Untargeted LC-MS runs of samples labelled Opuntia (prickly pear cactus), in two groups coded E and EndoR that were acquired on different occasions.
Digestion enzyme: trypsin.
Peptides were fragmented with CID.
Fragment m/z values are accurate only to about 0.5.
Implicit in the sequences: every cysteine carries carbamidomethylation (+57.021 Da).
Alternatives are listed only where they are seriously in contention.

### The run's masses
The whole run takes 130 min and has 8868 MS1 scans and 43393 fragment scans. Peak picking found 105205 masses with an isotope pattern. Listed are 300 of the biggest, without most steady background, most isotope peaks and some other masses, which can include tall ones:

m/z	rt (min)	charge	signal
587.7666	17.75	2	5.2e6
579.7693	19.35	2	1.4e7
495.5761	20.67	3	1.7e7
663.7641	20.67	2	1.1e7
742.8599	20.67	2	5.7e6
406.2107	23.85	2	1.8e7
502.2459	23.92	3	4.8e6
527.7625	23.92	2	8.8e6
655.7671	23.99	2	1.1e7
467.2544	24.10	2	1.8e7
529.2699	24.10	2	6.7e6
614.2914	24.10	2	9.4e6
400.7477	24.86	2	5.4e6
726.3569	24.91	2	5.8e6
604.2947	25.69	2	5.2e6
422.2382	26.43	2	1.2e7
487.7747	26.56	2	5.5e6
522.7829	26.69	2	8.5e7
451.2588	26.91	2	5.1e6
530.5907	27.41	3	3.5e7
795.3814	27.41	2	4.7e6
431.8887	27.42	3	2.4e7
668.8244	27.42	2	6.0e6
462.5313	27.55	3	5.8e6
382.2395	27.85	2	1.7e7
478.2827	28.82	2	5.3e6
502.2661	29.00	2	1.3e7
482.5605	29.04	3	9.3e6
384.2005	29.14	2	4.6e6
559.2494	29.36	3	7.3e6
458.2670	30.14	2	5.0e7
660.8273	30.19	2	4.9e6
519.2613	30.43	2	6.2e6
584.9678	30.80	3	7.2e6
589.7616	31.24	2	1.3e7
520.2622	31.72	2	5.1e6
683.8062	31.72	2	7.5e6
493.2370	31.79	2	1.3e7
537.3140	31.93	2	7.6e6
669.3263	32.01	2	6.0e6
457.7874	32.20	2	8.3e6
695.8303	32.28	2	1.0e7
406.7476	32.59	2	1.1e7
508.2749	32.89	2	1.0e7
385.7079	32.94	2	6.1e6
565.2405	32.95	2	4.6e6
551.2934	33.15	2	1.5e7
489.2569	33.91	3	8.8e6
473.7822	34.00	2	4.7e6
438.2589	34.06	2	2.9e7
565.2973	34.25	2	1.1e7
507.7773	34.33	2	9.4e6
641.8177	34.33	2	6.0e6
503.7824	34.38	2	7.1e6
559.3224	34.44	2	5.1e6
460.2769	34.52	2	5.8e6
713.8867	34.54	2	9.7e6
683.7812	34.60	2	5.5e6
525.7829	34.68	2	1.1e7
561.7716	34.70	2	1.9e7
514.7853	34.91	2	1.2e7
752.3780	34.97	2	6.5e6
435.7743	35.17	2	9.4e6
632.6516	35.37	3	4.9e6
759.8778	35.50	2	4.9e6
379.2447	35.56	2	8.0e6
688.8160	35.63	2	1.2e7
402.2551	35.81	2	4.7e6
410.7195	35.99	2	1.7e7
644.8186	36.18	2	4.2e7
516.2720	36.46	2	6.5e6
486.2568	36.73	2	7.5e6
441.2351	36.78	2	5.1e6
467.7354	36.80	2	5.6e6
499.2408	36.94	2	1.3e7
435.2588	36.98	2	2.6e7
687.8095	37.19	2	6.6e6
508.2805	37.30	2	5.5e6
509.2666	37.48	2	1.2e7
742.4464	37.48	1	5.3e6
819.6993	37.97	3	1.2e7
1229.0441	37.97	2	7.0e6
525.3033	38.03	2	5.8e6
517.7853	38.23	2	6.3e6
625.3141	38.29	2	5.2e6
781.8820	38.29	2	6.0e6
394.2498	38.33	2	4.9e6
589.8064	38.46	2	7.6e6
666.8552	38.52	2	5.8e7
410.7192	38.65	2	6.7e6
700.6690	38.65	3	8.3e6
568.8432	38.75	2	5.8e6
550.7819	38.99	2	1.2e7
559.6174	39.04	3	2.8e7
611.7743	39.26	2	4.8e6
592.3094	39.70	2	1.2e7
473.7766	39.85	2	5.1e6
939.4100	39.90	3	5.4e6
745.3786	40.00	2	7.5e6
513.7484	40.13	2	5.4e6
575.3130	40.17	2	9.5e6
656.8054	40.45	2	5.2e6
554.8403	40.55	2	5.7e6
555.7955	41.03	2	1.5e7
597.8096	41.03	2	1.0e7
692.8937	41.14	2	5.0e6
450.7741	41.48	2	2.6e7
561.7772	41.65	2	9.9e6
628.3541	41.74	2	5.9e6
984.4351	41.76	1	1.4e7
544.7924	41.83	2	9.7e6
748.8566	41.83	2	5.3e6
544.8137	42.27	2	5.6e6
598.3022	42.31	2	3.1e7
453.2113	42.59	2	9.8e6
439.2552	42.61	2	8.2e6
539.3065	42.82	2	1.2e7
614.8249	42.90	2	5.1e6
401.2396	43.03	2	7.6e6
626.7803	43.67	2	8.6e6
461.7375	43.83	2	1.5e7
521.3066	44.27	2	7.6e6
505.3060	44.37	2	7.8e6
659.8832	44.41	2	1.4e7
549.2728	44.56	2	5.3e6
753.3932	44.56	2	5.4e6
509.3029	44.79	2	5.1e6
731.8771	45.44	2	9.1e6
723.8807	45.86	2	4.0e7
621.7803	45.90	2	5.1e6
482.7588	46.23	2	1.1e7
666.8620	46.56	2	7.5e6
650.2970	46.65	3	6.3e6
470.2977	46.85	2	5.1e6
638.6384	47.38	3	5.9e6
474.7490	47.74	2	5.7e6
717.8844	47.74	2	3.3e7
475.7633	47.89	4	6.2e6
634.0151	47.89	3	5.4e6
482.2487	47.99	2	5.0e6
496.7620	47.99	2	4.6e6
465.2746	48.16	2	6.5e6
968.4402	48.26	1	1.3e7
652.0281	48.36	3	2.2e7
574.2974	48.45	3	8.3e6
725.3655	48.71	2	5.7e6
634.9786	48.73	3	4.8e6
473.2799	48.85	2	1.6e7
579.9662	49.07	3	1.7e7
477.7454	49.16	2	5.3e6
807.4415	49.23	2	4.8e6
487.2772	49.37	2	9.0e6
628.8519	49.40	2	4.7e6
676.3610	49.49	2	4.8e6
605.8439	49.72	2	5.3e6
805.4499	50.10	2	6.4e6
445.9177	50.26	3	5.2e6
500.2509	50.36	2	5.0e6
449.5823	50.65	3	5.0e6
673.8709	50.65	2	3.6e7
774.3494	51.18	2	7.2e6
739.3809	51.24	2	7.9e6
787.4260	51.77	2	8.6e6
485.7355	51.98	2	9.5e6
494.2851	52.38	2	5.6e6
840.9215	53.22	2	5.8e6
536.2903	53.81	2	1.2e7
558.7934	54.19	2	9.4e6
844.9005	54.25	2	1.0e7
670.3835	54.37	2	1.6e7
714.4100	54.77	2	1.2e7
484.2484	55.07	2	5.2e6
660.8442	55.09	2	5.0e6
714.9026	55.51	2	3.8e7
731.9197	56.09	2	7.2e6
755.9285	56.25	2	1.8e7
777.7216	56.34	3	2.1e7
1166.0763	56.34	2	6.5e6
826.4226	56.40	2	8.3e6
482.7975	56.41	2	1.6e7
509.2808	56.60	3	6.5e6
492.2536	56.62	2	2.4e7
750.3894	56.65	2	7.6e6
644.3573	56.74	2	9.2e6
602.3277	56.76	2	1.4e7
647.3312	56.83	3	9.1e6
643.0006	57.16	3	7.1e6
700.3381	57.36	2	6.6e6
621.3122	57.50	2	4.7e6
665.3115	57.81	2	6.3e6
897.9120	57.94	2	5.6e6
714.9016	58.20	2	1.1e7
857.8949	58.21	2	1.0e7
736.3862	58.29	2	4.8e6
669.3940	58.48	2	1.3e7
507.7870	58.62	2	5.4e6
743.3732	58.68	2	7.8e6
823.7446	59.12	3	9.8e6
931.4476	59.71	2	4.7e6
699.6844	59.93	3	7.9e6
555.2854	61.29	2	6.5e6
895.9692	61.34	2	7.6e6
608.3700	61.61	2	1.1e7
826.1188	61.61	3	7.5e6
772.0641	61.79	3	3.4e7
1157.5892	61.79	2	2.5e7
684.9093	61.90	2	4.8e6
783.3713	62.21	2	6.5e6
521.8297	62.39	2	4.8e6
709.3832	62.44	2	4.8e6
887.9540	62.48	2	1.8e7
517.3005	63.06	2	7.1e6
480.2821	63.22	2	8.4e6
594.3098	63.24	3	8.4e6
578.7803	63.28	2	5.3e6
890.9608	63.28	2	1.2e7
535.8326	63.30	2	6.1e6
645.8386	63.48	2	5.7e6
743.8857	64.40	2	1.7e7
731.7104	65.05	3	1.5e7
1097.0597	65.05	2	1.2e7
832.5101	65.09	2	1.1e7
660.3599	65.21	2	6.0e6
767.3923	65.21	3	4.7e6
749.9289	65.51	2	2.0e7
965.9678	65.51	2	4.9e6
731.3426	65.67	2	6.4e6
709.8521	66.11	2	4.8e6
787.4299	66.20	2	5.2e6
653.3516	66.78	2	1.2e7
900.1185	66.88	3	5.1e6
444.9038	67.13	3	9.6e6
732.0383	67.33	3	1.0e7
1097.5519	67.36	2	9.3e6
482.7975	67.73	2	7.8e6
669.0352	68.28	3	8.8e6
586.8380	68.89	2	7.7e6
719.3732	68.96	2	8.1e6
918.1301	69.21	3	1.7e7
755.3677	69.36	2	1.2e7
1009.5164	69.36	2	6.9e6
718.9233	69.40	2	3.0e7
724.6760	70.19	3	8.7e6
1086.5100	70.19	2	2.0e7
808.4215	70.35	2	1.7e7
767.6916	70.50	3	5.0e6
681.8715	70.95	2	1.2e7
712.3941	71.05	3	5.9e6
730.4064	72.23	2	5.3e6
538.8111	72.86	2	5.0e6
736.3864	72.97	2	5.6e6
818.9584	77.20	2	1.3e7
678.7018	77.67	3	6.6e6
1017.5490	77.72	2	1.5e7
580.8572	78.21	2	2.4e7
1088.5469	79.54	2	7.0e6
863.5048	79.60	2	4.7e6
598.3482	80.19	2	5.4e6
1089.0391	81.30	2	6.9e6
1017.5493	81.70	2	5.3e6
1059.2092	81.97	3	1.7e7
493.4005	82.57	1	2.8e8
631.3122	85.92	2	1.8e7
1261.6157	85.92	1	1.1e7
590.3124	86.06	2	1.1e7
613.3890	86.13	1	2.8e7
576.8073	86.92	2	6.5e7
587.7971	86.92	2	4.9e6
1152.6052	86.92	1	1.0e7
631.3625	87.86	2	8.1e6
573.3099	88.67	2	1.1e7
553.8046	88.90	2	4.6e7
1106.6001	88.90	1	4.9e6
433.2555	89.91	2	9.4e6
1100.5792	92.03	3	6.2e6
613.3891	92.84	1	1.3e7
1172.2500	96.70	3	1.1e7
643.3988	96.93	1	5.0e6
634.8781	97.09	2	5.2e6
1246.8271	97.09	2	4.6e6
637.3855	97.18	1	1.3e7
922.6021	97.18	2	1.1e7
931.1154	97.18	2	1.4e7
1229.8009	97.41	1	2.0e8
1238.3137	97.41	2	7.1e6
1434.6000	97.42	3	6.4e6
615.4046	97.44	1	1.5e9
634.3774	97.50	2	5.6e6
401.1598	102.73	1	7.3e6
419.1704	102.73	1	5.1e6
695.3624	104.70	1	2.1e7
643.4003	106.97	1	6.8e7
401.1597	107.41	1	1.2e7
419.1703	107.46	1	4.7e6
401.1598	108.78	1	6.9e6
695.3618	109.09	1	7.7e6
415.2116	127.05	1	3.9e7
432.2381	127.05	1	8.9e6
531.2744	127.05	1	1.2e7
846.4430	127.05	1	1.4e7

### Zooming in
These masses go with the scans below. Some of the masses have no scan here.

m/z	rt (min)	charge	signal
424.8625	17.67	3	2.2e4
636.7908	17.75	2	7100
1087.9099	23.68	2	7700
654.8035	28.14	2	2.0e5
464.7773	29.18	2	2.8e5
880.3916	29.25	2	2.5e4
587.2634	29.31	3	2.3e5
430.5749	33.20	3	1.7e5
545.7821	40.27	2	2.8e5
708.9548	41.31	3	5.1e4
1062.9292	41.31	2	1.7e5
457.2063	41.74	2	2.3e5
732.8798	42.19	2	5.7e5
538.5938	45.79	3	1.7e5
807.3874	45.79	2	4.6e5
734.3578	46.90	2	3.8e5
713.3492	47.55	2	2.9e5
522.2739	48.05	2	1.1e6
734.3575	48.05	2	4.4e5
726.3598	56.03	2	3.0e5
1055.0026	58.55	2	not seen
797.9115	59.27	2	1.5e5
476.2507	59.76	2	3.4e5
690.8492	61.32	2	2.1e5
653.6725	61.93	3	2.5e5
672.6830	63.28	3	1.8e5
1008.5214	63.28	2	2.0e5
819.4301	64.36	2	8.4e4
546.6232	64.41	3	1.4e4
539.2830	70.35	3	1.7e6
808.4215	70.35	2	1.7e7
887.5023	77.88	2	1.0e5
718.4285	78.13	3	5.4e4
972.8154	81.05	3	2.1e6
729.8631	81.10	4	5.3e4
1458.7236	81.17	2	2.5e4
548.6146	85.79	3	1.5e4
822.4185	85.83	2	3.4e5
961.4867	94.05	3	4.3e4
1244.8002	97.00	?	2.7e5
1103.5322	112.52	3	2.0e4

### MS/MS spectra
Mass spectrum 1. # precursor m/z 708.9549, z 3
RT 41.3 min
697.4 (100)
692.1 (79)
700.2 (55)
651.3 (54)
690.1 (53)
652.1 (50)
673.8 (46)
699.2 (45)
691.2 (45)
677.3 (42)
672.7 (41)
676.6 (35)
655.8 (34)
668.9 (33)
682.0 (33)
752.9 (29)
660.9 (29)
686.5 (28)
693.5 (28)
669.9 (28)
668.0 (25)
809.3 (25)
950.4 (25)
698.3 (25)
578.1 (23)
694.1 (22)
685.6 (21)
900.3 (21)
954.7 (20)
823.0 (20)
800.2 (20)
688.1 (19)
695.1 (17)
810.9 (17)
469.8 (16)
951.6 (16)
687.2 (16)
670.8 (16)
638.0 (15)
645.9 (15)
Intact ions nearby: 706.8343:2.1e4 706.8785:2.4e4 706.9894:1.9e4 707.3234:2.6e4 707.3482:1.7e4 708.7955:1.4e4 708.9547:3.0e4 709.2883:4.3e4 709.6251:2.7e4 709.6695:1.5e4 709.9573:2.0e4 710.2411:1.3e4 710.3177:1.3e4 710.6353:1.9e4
Peaks accounted for: 651.3: y5 | 694.1: b6
Assignment: SEYNSLEFSEQCTNCEK - probable

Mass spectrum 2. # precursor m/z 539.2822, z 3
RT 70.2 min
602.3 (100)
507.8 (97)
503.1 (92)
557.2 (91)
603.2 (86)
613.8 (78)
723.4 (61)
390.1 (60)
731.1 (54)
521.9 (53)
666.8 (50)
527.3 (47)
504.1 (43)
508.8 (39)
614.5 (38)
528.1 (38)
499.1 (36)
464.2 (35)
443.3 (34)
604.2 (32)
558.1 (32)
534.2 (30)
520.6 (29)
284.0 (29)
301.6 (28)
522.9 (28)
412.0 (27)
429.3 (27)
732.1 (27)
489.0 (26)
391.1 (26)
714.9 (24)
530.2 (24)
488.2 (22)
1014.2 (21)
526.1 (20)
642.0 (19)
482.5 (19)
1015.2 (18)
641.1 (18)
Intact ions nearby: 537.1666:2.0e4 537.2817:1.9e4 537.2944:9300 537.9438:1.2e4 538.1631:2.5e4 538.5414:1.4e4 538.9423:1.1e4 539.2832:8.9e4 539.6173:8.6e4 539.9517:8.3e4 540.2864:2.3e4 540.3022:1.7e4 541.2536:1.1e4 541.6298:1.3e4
Peaks accounted for: 390.1: y3 +DQK | 503.1: y4 +L | 602.3: y5 +V | 301.6: y5 2+ | 488.2: y8 2+ +PFE | 666.8: y11 2+ +QND | 723.4: y12 2+ +L | 284.0: b3 +GIL | 412.0: b4 +Q | 526.1: b5 +N | 641.1: b6 +D | 443.3: b8 2+ +PF | 1014.2: b9 +E | 507.8: b9 2+ | 557.2: b10 2+ +V | 613.8: b11 2+ +L
Assignment: GILQNDPFEVLDQK - secure

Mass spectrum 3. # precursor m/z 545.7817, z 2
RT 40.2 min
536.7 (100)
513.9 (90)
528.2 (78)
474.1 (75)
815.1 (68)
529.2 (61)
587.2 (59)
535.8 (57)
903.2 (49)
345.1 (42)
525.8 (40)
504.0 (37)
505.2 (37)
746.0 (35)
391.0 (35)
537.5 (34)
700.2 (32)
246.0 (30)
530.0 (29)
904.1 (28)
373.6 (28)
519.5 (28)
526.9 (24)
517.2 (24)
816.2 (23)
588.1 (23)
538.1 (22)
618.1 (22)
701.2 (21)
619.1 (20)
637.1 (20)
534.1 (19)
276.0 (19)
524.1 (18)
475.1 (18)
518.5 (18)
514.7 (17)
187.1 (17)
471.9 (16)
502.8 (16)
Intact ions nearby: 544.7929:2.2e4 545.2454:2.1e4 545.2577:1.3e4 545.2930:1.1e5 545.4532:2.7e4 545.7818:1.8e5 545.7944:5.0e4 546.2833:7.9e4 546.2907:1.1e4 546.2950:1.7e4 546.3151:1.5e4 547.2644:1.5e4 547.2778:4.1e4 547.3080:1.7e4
Peaks accounted for: 246.0: y2 +AR | 345.1: y3 +V | 474.1: y4 +E | 587.2: y5 +L | 700.2: y6 +L | 815.1: y7 +D | 276.0: b2 +M(+15.99)Q | 391.0: b3 +D | 504.0: b4 +L | 536.7: precursor-H2O 2+ | 475.1: y4 13C | 588.1: y5 13C | 816.2: y7 13C
Assignment: M(+15.99)QDLLEVAR - secure

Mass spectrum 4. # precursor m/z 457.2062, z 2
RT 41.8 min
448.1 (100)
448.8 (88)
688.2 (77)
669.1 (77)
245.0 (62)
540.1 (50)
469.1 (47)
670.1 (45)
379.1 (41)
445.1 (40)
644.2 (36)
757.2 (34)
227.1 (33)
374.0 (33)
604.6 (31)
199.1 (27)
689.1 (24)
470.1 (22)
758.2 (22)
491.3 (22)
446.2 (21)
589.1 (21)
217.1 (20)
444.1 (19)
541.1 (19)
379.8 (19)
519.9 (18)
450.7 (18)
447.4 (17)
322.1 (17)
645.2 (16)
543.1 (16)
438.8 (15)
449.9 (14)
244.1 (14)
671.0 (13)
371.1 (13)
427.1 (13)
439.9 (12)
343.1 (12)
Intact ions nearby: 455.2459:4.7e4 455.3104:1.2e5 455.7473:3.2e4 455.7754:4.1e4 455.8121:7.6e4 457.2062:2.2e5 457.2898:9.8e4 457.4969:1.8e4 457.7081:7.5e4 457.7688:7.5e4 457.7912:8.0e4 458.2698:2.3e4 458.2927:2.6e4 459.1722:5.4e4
Peaks accounted for: 322.1: y2 +FR | 469.1: y3 +F | 540.1: y4 +A | 669.1: y5 +E | 245.0: b2 +DE | 374.0: b3 +E | 445.1: b4 +A | 227.1: b2-H2O | 427.1: b4-H2O | 217.1: a2 | 448.1: precursor-H2O 2+ | 541.1: y4 13C | 670.1: y5 13C
Assignment: DEEAFFR - probable

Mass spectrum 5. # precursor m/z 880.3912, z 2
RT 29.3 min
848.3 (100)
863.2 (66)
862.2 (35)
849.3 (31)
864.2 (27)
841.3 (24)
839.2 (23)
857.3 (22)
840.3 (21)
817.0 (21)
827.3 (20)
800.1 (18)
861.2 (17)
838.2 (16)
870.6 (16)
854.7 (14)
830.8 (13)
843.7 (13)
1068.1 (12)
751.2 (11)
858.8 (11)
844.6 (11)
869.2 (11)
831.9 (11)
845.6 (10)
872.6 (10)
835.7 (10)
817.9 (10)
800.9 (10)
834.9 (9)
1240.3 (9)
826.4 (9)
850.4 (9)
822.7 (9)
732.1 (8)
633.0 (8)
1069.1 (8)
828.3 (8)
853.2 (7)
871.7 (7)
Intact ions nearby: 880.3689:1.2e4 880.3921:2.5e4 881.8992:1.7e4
Peaks accounted for: 633.0: y5 | 732.1: y6 +V
Assignment: VCM(+15.99)LGDAQHVEEAER - probable

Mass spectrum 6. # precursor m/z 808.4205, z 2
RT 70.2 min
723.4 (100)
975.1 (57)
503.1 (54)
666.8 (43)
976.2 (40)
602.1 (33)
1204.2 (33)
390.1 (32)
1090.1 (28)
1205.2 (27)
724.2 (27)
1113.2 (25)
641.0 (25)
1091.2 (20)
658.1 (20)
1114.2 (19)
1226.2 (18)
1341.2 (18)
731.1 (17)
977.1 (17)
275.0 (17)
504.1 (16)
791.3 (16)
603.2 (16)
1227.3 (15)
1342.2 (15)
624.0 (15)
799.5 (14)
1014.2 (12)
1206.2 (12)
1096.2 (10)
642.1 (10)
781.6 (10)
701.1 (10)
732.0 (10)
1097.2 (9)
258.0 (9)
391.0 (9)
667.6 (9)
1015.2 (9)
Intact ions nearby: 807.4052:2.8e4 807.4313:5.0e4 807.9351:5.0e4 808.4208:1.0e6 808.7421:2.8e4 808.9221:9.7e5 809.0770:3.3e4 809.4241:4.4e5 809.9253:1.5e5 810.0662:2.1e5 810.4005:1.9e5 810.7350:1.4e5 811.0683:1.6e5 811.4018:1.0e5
The same neutral mass as scan 2, at another charge and at about the same time. The peaks in common include that scan's b6, b9, y3, y4, y5, y11 2+ and y12 2+.
Peaks accounted for: 275.0: y2 +QK | 390.1: y3 +D | 503.1: y4 +L | 602.1: y5 +V | 731.1: y6 +E | 975.1: y8 +PF | 1090.1: y9 +D | 1204.2: y10 +N | 666.8: y11 2+ +Q | 723.4: y12 2+ +L | 641.0: b6 | 1014.2: b9 +PFE | 1113.2: b10 +V | 1226.2: b11 +L | 1341.2: b12 +D | 624.0: b6-NH3 | 1096.2: b10-NH3 | 391.0: y3 13C | 504.1: y4 13C | 603.2: y5 13C | 642.1: b6 13C | 732.0: y6 13C | 976.2: y8 13C | 1015.2: b9 13C | 1091.2: y9 13C | 1097.2: b10-NH3 13C | 1114.2: b10 13C | 1205.2: y10 13C | 1227.3: b11 13C | 1342.2: b12 13C
Assignment: GILQNDPFEVLDQK - secure

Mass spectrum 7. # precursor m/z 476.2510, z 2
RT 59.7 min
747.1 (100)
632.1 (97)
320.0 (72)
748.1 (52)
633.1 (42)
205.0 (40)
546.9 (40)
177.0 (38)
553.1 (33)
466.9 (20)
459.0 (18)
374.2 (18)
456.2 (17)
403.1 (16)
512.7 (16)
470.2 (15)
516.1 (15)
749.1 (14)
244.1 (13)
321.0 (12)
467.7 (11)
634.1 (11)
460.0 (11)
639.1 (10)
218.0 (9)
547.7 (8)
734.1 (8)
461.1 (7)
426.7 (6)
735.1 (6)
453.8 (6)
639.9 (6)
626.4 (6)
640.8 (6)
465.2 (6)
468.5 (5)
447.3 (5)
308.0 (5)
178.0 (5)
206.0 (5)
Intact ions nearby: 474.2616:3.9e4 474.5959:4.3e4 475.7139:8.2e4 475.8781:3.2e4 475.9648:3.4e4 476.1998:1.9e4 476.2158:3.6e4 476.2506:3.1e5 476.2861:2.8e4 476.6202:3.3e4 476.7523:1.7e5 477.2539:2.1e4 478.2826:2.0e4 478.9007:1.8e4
Peaks accounted for: 218.0: y2 +AK | 632.1: y6 | 747.1: y7 +D | 374.2: y7 2+ | 205.0: b2 +GF | 320.0: b3 +D | 734.1: b7 | 177.0: a2 | 633.1: y6 13C | 748.1: y7 13C
Assignment: GFDPFGLAK - probable

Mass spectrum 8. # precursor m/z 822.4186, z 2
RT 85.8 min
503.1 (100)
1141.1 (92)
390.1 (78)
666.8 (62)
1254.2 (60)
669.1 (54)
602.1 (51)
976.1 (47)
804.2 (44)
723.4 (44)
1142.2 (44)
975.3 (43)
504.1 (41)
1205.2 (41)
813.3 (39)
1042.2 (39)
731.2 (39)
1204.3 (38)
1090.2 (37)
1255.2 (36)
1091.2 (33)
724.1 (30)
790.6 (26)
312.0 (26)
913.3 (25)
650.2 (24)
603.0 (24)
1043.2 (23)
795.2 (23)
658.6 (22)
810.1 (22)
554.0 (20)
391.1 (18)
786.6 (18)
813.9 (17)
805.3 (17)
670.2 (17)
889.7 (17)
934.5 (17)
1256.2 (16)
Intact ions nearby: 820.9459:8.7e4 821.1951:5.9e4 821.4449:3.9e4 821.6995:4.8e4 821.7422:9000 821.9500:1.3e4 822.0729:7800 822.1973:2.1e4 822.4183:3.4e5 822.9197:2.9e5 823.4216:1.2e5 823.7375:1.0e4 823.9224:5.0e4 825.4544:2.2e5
Compared with scan 6, this peptide measures about 28.00 Da heavier. Recurring here: scan 6's y4, y5, y6, y8, y9, y10, y11 2+ and y12 2+. Moved by the same mass: that scan's b6 to 669.1, b9 to 1042.2, b10 to 1141.1.
Peaks accounted for: 390.1: y3 +DQK | 503.1: y4 +L | 602.1: y5 +V | 731.2: y6 +E | 975.3: y8 +PF | 1090.2: y9 +D | 1204.3: y10 +N | 666.8: y11 2+ +Q | 723.4: y12 2+ +L | 312.0: b3 +(+27.99)-GIL | 554.0: b5 +QN | 669.1: b6 +D | 913.3: b8 +PF | 1042.2: b9 +E | 1141.1: b10 +V | 813.3: precursor-H2O 2+ | 391.1: y3 13C | 504.1: y4 13C | 603.0: y5 13C | 670.2: b6 13C | 1043.2: b9 13C | 1142.2: b10 13C
Assignment: (+27.99)-GILQNDPFEVLDQK - probable

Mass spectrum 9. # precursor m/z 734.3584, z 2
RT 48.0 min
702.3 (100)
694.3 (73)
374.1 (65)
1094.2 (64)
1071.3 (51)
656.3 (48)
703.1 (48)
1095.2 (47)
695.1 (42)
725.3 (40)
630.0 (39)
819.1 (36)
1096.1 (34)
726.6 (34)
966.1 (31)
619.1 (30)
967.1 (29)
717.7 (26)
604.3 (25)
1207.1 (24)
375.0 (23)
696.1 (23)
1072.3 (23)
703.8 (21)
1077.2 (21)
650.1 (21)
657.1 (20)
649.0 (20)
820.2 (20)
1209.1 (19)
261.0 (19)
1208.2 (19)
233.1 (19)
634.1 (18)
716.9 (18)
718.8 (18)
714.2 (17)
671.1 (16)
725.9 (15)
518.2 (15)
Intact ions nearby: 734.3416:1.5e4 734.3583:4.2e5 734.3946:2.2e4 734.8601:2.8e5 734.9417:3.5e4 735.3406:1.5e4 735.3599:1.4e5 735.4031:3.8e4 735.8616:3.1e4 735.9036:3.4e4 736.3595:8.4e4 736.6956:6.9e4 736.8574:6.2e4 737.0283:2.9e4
Peaks accounted for: 518.2: y4 | 619.1: y5 +T | 819.1: y7 +AE | 966.1: y8 +M(+15.99) | 1094.2: y9 +Q | 1207.1: y10 +I | 604.3: y10 2+ | 261.0: b2 +M(+15.99)L | 374.1: b3 +I | 649.0: b5 +QM(+15.99) | 1077.2: y9-NH3 | 233.1: a2 | 725.3: precursor-H2O 2+ | 725.9: precursor-NH3 2+ | 375.0: b3 13C | 820.2: y7 13C | 1095.2: y9 13C | 1208.2: y10 13C
Assignment: M(+15.99)LIQM(+15.99)AETELEK - secure

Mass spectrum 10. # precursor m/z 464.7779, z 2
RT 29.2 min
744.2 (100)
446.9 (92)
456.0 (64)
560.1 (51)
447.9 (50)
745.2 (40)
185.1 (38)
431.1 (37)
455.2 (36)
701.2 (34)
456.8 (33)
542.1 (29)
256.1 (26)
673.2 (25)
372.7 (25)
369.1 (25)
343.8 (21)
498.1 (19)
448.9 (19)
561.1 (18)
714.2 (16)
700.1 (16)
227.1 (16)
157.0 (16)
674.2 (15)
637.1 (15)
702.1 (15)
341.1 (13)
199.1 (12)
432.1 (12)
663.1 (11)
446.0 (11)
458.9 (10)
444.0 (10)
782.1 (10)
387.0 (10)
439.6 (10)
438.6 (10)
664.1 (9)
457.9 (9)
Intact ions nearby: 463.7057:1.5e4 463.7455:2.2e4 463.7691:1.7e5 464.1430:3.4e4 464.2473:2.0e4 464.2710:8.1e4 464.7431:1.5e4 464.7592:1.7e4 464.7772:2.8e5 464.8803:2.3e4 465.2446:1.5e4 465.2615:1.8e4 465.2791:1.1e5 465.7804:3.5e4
Peaks accounted for: 431.1: y4 | 560.1: y5 +E | 673.2: y6 +L | 744.2: y7 +A | 372.7: y7 2+ | 185.1: b2 +LA | 256.1: b3 +A | 369.1: b4 +L | 498.1: b5 +E | 782.1: b8 +GQV | 542.1: y5-H2O | 157.0: a2 | 456.0: precursor-H2O 2+ | 432.1: y4 13C | 561.1: y5 13C | 745.2: y7 13C
Assignment: LAALEGQVK - secure

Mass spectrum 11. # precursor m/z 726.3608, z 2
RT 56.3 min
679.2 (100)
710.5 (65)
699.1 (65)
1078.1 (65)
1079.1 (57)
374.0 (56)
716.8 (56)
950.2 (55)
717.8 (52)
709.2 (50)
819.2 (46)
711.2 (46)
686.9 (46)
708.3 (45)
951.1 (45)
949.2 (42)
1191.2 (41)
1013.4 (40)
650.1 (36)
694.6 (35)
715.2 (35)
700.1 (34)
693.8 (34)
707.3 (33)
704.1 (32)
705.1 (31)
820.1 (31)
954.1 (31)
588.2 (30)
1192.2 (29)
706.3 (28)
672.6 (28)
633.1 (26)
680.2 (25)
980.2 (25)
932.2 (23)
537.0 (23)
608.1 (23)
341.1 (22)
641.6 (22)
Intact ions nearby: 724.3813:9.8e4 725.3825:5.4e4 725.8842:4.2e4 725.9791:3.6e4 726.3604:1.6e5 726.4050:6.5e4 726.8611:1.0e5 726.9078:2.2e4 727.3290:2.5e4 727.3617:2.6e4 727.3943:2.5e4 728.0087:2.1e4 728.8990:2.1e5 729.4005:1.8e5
Against scan 9, this peptide measures about 16.00 Da lighter. Recurring here: scan 9's b3 and y7. Shifted by that mass: that scan's b5 to 633.1, y8 to 950.2, y9 to 1078.1, y10 to 1191.2.
Peaks accounted for: 819.2: y7 | 950.2: y8 +M | 1078.1: y9 +Q | 1191.2: y10 +I | 374.0: b3 +M(+15.99)LI | 633.1: b5 +QM | 704.1: b6 +A | 932.2: y8-H2O | 820.1: y7 13C | 1192.2: y10 13C
Assignment: M(+15.99)LIQMAETELEK - probable

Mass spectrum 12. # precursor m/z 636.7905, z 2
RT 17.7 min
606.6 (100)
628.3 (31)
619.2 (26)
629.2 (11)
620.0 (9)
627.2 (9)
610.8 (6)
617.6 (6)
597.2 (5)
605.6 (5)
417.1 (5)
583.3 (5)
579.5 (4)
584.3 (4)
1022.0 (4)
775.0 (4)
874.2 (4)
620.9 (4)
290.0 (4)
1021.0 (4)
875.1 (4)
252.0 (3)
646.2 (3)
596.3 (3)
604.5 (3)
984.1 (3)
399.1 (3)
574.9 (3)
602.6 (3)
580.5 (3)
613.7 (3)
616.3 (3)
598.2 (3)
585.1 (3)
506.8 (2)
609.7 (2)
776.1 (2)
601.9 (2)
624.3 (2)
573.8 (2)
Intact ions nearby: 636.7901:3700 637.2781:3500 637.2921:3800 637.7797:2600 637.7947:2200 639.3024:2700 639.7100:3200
Peaks accounted for: 417.1: y4 | 646.2: y7 +GGD | 874.2: y9 +VE | 252.0: b2 +NH | 627.2: b5 +FVE
Assignment: NHFVEGGDAGNR - secure

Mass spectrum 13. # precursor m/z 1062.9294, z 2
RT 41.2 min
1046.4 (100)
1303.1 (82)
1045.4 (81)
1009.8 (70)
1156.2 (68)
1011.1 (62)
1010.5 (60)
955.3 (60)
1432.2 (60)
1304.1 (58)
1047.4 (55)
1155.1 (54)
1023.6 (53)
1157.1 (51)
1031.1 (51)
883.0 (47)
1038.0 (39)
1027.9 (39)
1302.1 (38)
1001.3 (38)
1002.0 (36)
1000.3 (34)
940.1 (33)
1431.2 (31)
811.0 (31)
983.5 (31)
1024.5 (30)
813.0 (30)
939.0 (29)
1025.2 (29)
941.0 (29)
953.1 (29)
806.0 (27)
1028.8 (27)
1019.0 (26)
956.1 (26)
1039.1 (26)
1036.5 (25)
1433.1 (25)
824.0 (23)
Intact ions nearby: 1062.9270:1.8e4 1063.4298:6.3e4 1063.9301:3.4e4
Peaks accounted for: 811.0: y6 | 939.0: y7 +Q | 1155.1: y9 +SE | 1302.1: y10 +F | 1431.2: y11 +E | 1019.0: y16 2+ | 806.0: b7-NH3 | 953.1: b8-NH3
Assignment: SEYNSLEFSEQCTNCEK - probable

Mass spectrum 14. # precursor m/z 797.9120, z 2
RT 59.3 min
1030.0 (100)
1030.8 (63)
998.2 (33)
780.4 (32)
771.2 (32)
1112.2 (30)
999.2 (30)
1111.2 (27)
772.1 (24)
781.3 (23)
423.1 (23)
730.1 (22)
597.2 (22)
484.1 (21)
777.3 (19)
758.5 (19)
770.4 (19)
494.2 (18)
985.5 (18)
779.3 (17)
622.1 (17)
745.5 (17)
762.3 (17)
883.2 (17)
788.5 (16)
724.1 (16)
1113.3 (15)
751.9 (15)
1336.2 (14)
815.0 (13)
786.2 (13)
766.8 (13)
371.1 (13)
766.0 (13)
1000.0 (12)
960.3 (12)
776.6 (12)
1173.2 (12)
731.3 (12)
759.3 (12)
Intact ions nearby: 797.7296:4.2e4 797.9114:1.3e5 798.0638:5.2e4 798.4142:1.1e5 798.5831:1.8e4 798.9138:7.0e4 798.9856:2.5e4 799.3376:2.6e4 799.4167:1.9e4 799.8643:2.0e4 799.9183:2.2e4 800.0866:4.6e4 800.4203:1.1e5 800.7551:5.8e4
Peaks accounted for: 423.1: y3 +YLK | 494.2: y4 +A | 622.1: y6 +GA | 883.2: y8 +NM(+15.99) | 998.2: y9 +D | 1111.2: y10 +L | 371.1: b4 | 484.1: b5 +I | 597.2: b6 +L
Assignment: GVDVILDNM(+15.99)GAAYLK - secure

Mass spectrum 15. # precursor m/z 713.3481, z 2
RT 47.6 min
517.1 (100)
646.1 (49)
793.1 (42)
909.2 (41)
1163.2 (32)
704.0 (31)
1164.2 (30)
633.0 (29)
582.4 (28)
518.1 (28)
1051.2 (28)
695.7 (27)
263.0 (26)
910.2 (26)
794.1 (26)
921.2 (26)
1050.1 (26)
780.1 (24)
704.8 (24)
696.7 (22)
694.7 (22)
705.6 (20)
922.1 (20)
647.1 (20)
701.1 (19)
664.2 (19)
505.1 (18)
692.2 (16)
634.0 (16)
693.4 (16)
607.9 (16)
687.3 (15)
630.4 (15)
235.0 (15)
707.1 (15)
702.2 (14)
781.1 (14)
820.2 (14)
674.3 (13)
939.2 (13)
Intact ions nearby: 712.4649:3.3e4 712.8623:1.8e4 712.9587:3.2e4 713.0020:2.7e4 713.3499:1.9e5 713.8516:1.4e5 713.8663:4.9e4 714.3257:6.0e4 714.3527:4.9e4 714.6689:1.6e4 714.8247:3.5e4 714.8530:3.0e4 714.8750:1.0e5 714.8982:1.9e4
Peaks accounted for: 517.1: y5 | 646.1: y6 +E | 793.1: y7 +F | 921.2: y8 +Q | 1050.1: y9 +E | 1163.2: y10 +I | 582.4: y10 2+ | 263.0: b2 +VY | 505.1: b4 +IE | 633.0: b5 +Q | 780.1: b6 +F | 909.2: b7 +E | 235.0: a2 | 704.0: precursor-H2O 2+ | 518.1: y5 13C | 647.1: y6 13C | 781.1: b6 13C | 794.1: y7 13C | 910.2: b7 13C
Assignment: VYIEQFEPDASK - secure

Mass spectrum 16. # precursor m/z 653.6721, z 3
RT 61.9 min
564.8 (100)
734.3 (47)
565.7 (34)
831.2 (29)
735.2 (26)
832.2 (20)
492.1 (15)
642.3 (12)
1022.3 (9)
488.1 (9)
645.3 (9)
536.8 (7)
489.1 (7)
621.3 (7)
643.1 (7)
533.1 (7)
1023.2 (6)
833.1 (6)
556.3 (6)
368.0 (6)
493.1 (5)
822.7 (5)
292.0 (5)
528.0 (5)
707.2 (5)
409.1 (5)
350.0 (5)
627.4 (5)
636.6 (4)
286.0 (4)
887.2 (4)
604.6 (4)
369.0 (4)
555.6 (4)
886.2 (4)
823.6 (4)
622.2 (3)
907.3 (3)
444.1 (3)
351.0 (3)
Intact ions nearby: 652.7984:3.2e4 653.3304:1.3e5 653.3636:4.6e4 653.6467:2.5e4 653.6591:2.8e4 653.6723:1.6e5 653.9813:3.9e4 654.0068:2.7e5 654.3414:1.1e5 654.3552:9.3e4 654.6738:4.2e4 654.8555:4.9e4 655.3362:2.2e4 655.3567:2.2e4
Peaks accounted for: no assignments
Assignment: no reliable match

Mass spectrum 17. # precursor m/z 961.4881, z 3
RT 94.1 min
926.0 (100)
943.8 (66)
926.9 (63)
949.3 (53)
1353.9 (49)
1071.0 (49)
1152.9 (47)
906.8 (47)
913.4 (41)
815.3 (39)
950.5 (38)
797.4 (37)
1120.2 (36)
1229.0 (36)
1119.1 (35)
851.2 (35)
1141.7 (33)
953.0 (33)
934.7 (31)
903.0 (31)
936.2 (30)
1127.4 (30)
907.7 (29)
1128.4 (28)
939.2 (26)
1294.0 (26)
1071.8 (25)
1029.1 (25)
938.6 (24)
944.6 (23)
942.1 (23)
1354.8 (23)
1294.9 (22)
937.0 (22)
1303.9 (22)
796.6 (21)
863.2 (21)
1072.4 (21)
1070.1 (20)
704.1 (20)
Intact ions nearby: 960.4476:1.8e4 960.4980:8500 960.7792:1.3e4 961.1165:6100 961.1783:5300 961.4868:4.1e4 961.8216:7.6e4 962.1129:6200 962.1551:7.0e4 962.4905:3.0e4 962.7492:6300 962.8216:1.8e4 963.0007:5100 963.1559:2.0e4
Peaks accounted for: 815.3: b15 2+ | 906.8: b17 2+ +AL | 1071.0: b20 2+ +SQL | 1152.9: b21 2+ +Y | 1353.9: b25 2+
Assignment: YGQVISENVEPVNQAALSQLYSTLTSA - uncertain

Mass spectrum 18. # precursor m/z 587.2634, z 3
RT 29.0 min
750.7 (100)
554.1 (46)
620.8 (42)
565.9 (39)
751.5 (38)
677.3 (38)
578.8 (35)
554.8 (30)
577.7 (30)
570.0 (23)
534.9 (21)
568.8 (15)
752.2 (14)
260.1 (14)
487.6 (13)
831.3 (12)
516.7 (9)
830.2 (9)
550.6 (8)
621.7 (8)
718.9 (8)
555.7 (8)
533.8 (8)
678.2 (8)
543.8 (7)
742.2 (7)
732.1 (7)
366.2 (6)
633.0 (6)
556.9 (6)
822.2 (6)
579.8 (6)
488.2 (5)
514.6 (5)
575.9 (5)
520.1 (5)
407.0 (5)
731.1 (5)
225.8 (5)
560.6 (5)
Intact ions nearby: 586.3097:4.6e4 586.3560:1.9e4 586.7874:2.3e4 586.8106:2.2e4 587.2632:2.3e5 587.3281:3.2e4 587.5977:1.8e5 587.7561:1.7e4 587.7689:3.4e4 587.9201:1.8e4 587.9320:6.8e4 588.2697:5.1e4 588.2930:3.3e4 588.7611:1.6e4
Peaks accounted for: 534.9: y9 2+ | 620.8: y11 2+ +GD | 677.3: y12 2+ +L | 750.7: y13 2+ +M(+15.99) | 831.3: y14 2+ +C | 260.1: b2 +VC | 407.0: b3 +M(+15.99) | 520.1: b4 +L
Assignment: VCM(+15.99)LGDAQHVEEAER - secure

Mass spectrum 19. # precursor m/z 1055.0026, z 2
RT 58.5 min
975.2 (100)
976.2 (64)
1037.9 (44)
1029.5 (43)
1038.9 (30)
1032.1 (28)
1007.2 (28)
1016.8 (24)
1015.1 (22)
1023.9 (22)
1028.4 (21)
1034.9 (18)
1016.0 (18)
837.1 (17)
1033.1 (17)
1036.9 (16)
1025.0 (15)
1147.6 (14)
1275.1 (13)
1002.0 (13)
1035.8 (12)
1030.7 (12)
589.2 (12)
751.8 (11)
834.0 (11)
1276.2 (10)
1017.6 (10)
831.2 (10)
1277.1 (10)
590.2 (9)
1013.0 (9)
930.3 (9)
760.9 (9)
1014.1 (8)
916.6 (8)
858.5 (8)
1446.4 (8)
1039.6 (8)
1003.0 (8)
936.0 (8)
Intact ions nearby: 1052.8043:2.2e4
Peaks accounted for: 589.2: y6 | 831.2: y8 +EL | 1275.1: y12 | 834.0: b8 | 1276.2: y12 13C
Assignment: VYAEAATQEEADELANSVAK - uncertain

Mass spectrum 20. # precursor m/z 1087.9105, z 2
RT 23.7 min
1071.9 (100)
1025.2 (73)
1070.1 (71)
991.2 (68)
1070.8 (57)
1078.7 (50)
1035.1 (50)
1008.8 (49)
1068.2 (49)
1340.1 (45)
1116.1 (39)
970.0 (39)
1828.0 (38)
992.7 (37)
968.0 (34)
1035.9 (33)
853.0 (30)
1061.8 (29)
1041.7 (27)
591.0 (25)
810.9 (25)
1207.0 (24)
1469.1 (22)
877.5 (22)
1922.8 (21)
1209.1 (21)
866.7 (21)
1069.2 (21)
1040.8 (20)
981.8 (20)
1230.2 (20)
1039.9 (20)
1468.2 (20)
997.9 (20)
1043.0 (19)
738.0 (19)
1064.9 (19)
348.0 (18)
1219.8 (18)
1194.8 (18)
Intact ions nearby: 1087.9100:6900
Peaks accounted for: 1207.0: y10 | 738.0: b6 | 853.0: b7 +D | 968.0: b8 +D | 1340.1: b11 +NEE | 1469.1: b12 +E | 348.0: b3-H2O | 1064.9: b9-NH3 | 591.0: y5 or b5-H2O | 1078.7: precursor-H2O 2+
Assignment: HDLENEDDNEEEDEDEAK - probable

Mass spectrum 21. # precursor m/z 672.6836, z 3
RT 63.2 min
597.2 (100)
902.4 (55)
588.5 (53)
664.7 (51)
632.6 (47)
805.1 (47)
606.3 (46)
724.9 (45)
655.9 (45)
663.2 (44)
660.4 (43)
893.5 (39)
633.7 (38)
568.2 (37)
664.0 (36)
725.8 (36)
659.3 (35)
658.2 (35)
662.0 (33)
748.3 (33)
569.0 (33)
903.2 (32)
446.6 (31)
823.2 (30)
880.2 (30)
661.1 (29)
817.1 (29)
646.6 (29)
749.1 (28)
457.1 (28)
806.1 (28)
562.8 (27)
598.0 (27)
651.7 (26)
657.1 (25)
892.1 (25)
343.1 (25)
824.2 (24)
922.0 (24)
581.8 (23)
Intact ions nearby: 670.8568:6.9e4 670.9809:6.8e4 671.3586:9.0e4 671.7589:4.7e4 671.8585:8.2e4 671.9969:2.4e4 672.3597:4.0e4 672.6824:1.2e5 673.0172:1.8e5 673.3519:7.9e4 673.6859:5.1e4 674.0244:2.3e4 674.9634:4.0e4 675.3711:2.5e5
Peaks accounted for: 343.1: y3 +PAR | 457.1: y4 +N | 748.3: y7 +GSM(+15.99) | 805.1: y8 +G | 892.1: y9 +S | 597.2: y12 2+ +GPF | 632.6: y13 2+ +A | 724.9: y15 2+ +LA | 902.4: y19 2+ | 823.2: b9 | 880.2: b10 +G | 562.8: b12 2+ +PF | 606.3: b13 2+ +S | 663.2: b15 2+ +GG | 806.1: y8 13C
Assignment: IVGANILAAGPFSGGSM(+15.99)NPAR - secure

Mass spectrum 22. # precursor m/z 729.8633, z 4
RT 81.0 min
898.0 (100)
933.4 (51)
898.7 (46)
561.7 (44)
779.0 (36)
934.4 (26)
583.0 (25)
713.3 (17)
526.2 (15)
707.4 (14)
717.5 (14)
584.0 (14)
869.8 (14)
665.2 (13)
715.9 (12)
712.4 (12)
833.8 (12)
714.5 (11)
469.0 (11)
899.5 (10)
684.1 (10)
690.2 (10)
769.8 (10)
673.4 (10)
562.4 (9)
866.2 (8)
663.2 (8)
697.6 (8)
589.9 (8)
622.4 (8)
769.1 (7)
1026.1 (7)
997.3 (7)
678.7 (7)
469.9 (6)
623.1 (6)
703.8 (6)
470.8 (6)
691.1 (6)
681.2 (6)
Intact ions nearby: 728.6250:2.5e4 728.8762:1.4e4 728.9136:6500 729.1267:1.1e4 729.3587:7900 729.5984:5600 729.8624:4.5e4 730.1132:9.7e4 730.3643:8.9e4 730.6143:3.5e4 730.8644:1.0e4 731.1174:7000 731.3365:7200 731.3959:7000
Peaks accounted for: 713.3: y13 2+ | 769.8: y14 2+ +I | 833.8: y15 2+ +E | 869.8: y16 2+ +A | 898.0: y17 2+ +G | 933.4: y18 2+ +A | 1026.1: y20 2+ +GQ | 779.0: y22 3+ +PW | 561.7: b10 2+ | 690.2: b13 2+ +GAE | 703.8: y13-H2O 2+ | 663.2: b6-NH3 or y12 2+
Assignment: NPEEIPWGQAGAEIVVESTGVFTDKDK - probable

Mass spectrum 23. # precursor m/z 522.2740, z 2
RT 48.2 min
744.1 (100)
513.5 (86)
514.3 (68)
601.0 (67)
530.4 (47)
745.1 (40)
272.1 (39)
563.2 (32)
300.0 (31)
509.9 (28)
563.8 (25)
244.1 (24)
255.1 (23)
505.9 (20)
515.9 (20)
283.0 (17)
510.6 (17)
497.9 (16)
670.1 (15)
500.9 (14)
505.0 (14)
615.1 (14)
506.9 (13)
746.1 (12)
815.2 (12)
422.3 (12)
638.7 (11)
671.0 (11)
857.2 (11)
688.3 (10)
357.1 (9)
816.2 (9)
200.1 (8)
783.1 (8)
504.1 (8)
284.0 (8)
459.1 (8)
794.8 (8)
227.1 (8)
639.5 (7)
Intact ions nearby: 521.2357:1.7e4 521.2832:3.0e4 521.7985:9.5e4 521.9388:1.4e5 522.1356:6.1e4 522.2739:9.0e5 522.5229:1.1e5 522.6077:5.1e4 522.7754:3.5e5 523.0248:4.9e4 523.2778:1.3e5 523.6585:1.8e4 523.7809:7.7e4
Peaks accounted for: 244.1: y2 +PK | 357.1: y3 +L | 615.1: y5 +EE | 744.1: y6 +E | 857.2: y7 +L | 300.0: b2 +WL | 227.1: y2-NH3 | 272.1: a2 | 513.5: precursor-H2O 2+ | 745.1: y6 13C
Assignment: WLEEELPK - secure

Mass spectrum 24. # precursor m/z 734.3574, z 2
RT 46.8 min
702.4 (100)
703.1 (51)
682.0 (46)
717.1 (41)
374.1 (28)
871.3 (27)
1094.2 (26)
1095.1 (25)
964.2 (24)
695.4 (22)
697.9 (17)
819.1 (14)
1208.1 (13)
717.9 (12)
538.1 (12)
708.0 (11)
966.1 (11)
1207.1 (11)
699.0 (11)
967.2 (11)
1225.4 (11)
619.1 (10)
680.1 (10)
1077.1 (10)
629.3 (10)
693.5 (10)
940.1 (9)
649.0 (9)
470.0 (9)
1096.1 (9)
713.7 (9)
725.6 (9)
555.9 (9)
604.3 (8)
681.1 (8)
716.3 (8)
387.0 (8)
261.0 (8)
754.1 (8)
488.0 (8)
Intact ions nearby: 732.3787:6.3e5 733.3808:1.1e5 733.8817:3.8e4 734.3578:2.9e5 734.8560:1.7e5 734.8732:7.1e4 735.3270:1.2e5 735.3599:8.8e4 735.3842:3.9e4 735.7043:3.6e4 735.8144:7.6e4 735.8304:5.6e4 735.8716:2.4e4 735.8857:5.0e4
The same precursor as scan 9. Shared peaks include scan 9's b3, b5, y5, y7, y8, y9, y10 and y10 2+.
Peaks accounted for: 619.1: y5 | 819.1: y7 +AE | 966.1: y8 +M(+15.99) | 1094.2: y9 +Q | 1207.1: y10 +I | 604.3: y10 2+ | 261.0: b2 +M(+15.99)L | 374.1: b3 +I | 649.0: b5 +QM(+15.99) | 703.1: b6-NH3
Assignment: M(+15.99)LIQM(+15.99)AETELEK - probable

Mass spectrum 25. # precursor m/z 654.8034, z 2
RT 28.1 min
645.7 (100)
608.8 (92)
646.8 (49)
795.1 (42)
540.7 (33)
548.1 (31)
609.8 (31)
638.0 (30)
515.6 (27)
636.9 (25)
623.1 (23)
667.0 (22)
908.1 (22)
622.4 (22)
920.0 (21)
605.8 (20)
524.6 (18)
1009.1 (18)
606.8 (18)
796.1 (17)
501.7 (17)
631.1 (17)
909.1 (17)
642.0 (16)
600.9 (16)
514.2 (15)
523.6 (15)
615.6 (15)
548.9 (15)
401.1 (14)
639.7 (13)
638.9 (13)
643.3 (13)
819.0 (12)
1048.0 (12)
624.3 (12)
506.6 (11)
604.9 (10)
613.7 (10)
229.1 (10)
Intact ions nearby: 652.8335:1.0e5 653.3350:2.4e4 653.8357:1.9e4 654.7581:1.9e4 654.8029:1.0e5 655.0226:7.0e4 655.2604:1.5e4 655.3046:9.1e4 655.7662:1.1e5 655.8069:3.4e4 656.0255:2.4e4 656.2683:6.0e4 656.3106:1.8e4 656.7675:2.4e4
Peaks accounted for: 667.0: y5 | 795.1: y6 +Q | 908.1: y7 +L | 1009.1: y8 +T | 540.7: y9 2+ +A | 514.2: b5 | 642.0: b6 +Q | 645.7: precursor-H2O 2+ | 796.1: y6 13C | 909.1: y7 13C
Assignment: LDATLQDM(+15.99)EEK - secure

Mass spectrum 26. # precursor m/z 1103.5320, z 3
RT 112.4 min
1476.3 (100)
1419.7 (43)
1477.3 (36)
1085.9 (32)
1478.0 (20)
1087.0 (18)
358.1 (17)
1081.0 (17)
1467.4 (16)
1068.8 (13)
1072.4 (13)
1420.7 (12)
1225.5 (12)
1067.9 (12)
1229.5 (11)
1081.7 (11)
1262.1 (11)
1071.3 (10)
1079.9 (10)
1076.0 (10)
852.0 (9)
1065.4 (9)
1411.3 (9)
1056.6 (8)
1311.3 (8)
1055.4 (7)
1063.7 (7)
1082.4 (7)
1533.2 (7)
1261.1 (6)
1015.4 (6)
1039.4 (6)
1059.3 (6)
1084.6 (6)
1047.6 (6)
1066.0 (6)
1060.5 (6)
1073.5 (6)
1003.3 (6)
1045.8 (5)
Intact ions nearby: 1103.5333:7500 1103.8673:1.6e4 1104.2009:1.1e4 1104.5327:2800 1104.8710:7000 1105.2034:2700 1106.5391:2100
Peaks accounted for: 358.1: y3 +NPK | 1081.0: y20 2+ | 1229.5: y23 2+ +PQA | 1047.6: b19 2+ | 1225.5: b22 2+ +NEL | 1419.7: b26 2+ | 1476.3: b27 2+ +I | 1533.2: b28 2+ +N | 1084.6: y10-NH3 | 1015.4: y19-H2O 2+ | 1059.3: b9-H2O | 1467.4: b27-H2O 2+ | 1072.4: y20-H2O 2+ or y20-NH3 2+
Assignment: NQEDYSDPQALSDLLGSLFNELSTEAINPK - uncertain

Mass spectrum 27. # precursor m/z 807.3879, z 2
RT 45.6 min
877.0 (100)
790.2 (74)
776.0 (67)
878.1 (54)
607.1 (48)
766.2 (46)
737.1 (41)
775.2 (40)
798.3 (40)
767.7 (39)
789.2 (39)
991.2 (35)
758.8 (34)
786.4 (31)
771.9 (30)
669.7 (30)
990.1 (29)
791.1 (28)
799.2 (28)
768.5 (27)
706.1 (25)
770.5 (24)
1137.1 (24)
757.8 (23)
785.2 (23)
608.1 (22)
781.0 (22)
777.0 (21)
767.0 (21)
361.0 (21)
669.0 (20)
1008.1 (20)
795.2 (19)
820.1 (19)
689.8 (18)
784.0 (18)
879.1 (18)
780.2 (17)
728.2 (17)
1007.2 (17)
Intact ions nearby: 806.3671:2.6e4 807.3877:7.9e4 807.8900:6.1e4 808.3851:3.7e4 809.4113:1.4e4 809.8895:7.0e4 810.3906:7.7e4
Peaks accounted for: 361.0: y3 +DAR | 607.1: y5 +M(+15.99)V | 706.1: y6 +V | 820.1: y7 +N | 877.0: y8 +G | 669.0: y12 2+ | 737.1: b6 | 1007.2: b9 +GNV | 776.0: b7-H2O | 990.1: y9 or b9-NH3 | 1137.1: y10 or b10-NH3 | 798.3: precursor-H2O 2+ | 608.1: y5 13C | 777.0: b7-H2O 13C | 878.1: y8 13C
Assignment: IYAEM(+15.99)IGNVM(+15.99)VDAR - secure

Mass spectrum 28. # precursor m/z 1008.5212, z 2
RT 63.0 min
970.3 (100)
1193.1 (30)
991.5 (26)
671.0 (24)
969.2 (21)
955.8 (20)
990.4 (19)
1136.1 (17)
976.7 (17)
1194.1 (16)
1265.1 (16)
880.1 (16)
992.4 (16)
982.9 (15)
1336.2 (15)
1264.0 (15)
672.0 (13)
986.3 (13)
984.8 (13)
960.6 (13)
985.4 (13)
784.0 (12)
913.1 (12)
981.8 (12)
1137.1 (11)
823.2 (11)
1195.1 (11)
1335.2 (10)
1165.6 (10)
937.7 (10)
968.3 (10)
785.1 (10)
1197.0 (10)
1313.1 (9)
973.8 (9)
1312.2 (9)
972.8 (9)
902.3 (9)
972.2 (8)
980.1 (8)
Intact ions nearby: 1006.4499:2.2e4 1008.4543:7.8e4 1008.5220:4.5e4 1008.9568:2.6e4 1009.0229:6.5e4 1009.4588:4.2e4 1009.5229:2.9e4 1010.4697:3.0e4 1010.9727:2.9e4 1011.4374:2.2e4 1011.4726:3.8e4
Peaks accounted for: 1136.1: y11 | 1193.1: y12 +G | 1335.2: y14 +AA | 902.3: y19 2+ | 823.2: b9 | 880.1: b10 +G | 1137.1: y11 13C | 1194.1: y12 13C
Assignment: IVGANILAAGPFSGGSM(+15.99)NPAR - outside chance

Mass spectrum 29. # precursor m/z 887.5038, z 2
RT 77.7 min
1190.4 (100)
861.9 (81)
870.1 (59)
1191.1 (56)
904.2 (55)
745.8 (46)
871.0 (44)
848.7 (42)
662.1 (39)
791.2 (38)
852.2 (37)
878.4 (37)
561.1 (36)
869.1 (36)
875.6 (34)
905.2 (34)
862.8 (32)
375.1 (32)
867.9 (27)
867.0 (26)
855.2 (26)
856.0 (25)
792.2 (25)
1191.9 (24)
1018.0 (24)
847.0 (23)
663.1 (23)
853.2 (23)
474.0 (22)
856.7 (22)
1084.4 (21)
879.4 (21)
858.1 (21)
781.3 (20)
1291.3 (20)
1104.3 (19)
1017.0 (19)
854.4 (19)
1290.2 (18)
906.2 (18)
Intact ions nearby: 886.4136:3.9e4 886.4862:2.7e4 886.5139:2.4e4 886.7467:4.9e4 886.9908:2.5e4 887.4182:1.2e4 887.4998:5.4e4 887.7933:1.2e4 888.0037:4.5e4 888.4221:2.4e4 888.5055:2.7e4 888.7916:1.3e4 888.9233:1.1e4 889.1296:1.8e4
Peaks accounted for: 375.1: y3 +SLR | 474.0: y4 +V | 561.1: y5 +S | 662.1: y6 +T | 791.2: y7 +E | 904.2: y8 +I | 1104.3: y10 +SI | 1084.4: a11 | 852.2: b9-H2O or y16 2+ | 878.4: precursor-H2O 2+ | 792.2: y7 13C | 905.2: y8 13C
Assignment: ALSVLGESIIETSVSLR - secure

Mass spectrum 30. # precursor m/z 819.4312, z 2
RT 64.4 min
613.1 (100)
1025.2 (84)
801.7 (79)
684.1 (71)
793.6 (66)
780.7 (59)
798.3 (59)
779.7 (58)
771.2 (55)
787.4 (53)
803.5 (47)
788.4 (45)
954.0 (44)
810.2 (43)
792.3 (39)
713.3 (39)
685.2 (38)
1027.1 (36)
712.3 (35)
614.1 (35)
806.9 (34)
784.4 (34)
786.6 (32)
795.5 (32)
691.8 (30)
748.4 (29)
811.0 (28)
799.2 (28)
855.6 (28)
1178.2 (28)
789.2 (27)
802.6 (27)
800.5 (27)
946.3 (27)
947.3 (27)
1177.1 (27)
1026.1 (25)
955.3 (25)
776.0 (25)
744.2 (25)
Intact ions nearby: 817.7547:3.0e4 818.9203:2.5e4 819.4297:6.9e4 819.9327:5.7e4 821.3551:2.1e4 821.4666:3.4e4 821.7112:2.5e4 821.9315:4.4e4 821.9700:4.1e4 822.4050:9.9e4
Peaks accounted for: 613.1: y5 | 684.1: y6 +A | 946.3: y8 +YV | 712.3: y13 2+ | 954.0: b9 | 1025.2: b10 +A | 810.2: precursor-H2O 2+ | 614.1: y5 13C | 685.2: y6 13C | 1026.1: b10 13C
Assignment: DVVGSAYYVAPEVLR - probable

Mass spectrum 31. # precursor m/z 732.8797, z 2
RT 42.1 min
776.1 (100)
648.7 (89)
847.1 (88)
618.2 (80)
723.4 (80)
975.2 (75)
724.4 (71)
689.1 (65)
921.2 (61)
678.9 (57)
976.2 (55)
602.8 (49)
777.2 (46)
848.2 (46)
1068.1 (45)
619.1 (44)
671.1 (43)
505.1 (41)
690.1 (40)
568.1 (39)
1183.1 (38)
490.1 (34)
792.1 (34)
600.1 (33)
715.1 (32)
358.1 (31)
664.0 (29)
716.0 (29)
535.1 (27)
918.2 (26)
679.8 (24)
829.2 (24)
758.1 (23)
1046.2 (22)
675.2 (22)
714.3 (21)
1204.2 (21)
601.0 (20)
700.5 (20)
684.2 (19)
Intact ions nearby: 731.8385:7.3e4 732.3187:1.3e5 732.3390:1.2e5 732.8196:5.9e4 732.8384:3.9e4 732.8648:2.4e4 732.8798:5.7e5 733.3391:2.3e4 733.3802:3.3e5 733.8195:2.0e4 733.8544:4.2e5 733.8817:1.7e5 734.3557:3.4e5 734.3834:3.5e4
Peaks accounted for: 358.1: y3 +NPK | 505.1: y4 +M(+15.99) | 776.1: y7 +SAL | 847.1: y8 +A | 918.2: y9 +A | 975.2: y10 +G | 1046.2: y11 +A | 602.8: y13 2+ +GT | 490.1: b5 | 600.1: y5-H2O or b7-H2O | 618.2: y5 or b7 | 671.1: y6-H2O or b8-H2O | 689.1: y6 or b8 | 758.1: b9-H2O or y7-H2O | 829.2: b10-H2O or y8-H2O | 723.4: precursor-H2O 2+ | 777.2: y7 13C | 848.2: y8 13C | 976.2: y10 13C
Assignment: FIGTAGAASALM(+15.99)NPK - secure

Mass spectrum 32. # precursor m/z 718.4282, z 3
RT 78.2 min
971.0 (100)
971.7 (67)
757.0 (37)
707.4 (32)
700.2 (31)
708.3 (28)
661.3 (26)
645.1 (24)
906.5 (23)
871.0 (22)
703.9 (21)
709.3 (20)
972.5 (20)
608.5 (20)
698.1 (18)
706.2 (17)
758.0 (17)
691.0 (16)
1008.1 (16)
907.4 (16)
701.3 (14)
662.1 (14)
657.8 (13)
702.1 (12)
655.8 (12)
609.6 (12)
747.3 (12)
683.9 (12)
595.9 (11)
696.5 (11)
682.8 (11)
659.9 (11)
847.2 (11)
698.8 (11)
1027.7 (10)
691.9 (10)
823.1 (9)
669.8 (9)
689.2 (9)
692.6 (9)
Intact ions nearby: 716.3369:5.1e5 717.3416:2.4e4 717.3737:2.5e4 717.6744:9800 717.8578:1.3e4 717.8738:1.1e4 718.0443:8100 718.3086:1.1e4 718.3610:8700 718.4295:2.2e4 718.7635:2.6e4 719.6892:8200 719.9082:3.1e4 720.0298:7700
Peaks accounted for: 692.6: y6 | 608.5: y12 2+ | 707.4: y14 2+ +VV | 757.0: y15 2+ +V | 871.0: y17 2+ +DI | 906.5: y18 2+ +A | 971.0: y19 2+ +E | 1027.7: y20 2+ +L
Assignment: VLEADIVVVGVGGRPLTALFK - secure

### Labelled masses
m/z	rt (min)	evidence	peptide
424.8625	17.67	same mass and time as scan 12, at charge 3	NHFVEGGDAGNR
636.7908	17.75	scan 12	NHFVEGGDAGNR
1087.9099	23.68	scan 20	HDLENEDDNEEEDEDEAK
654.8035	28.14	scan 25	LDATLQDM(+15.99)EEK
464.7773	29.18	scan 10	LAALEGQVK
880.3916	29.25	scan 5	VCM(+15.99)LGDAQHVEEAER
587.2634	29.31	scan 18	VCM(+15.99)LGDAQHVEEAER
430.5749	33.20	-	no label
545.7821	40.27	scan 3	M(+15.99)QDLLEVAR
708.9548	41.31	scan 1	SEYNSLEFSEQCTNCEK
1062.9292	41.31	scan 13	SEYNSLEFSEQCTNCEK
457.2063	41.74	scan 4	DEEAFFR
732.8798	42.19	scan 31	FIGTAGAASALM(+15.99)NPK
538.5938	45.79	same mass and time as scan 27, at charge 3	IYAEM(+15.99)IGNVM(+15.99)VDAR
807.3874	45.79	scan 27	IYAEM(+15.99)IGNVM(+15.99)VDAR
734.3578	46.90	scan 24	M(+15.99)LIQM(+15.99)AETELEK
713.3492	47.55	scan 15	VYIEQFEPDASK
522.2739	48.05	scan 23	WLEEELPK
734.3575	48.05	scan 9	M(+15.99)LIQM(+15.99)AETELEK
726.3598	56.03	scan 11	M(+15.99)LIQMAETELEK
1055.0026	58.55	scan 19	VYAEAATQEEADELANSVAK (uncertain)
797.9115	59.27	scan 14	GVDVILDNM(+15.99)GAAYLK
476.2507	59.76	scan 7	GFDPFGLAK
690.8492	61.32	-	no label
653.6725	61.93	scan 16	no label
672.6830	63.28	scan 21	IVGANILAAGPFSGGSM(+15.99)NPAR
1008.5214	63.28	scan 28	IVGANILAAGPFSGGSM(+15.99)NPAR (only a guess)
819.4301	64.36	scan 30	DVVGSAYYVAPEVLR
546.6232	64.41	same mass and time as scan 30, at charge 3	DVVGSAYYVAPEVLR
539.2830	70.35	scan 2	GILQNDPFEVLDQK
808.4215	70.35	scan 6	GILQNDPFEVLDQK
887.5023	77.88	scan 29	ALSVLGESIIETSVSLR
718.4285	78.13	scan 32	VLEADIVVVGVGGRPLTALFK
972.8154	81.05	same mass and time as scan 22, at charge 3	NPEEIPWGQAGAEIVVESTGVFTDKDK
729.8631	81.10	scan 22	NPEEIPWGQAGAEIVVESTGVFTDKDK
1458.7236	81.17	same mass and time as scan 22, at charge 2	NPEEIPWGQAGAEIVVESTGVFTDKDK
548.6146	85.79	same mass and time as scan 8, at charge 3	(+27.99)-GILQNDPFEVLDQK
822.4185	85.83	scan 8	(+27.99)-GILQNDPFEVLDQK
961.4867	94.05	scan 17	YGQVISENVEPVNQAALSQLYSTLTSA (uncertain)
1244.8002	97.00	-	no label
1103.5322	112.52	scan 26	NQEDYSDPQALSDLLGSLFNELSTEAINPK (uncertain)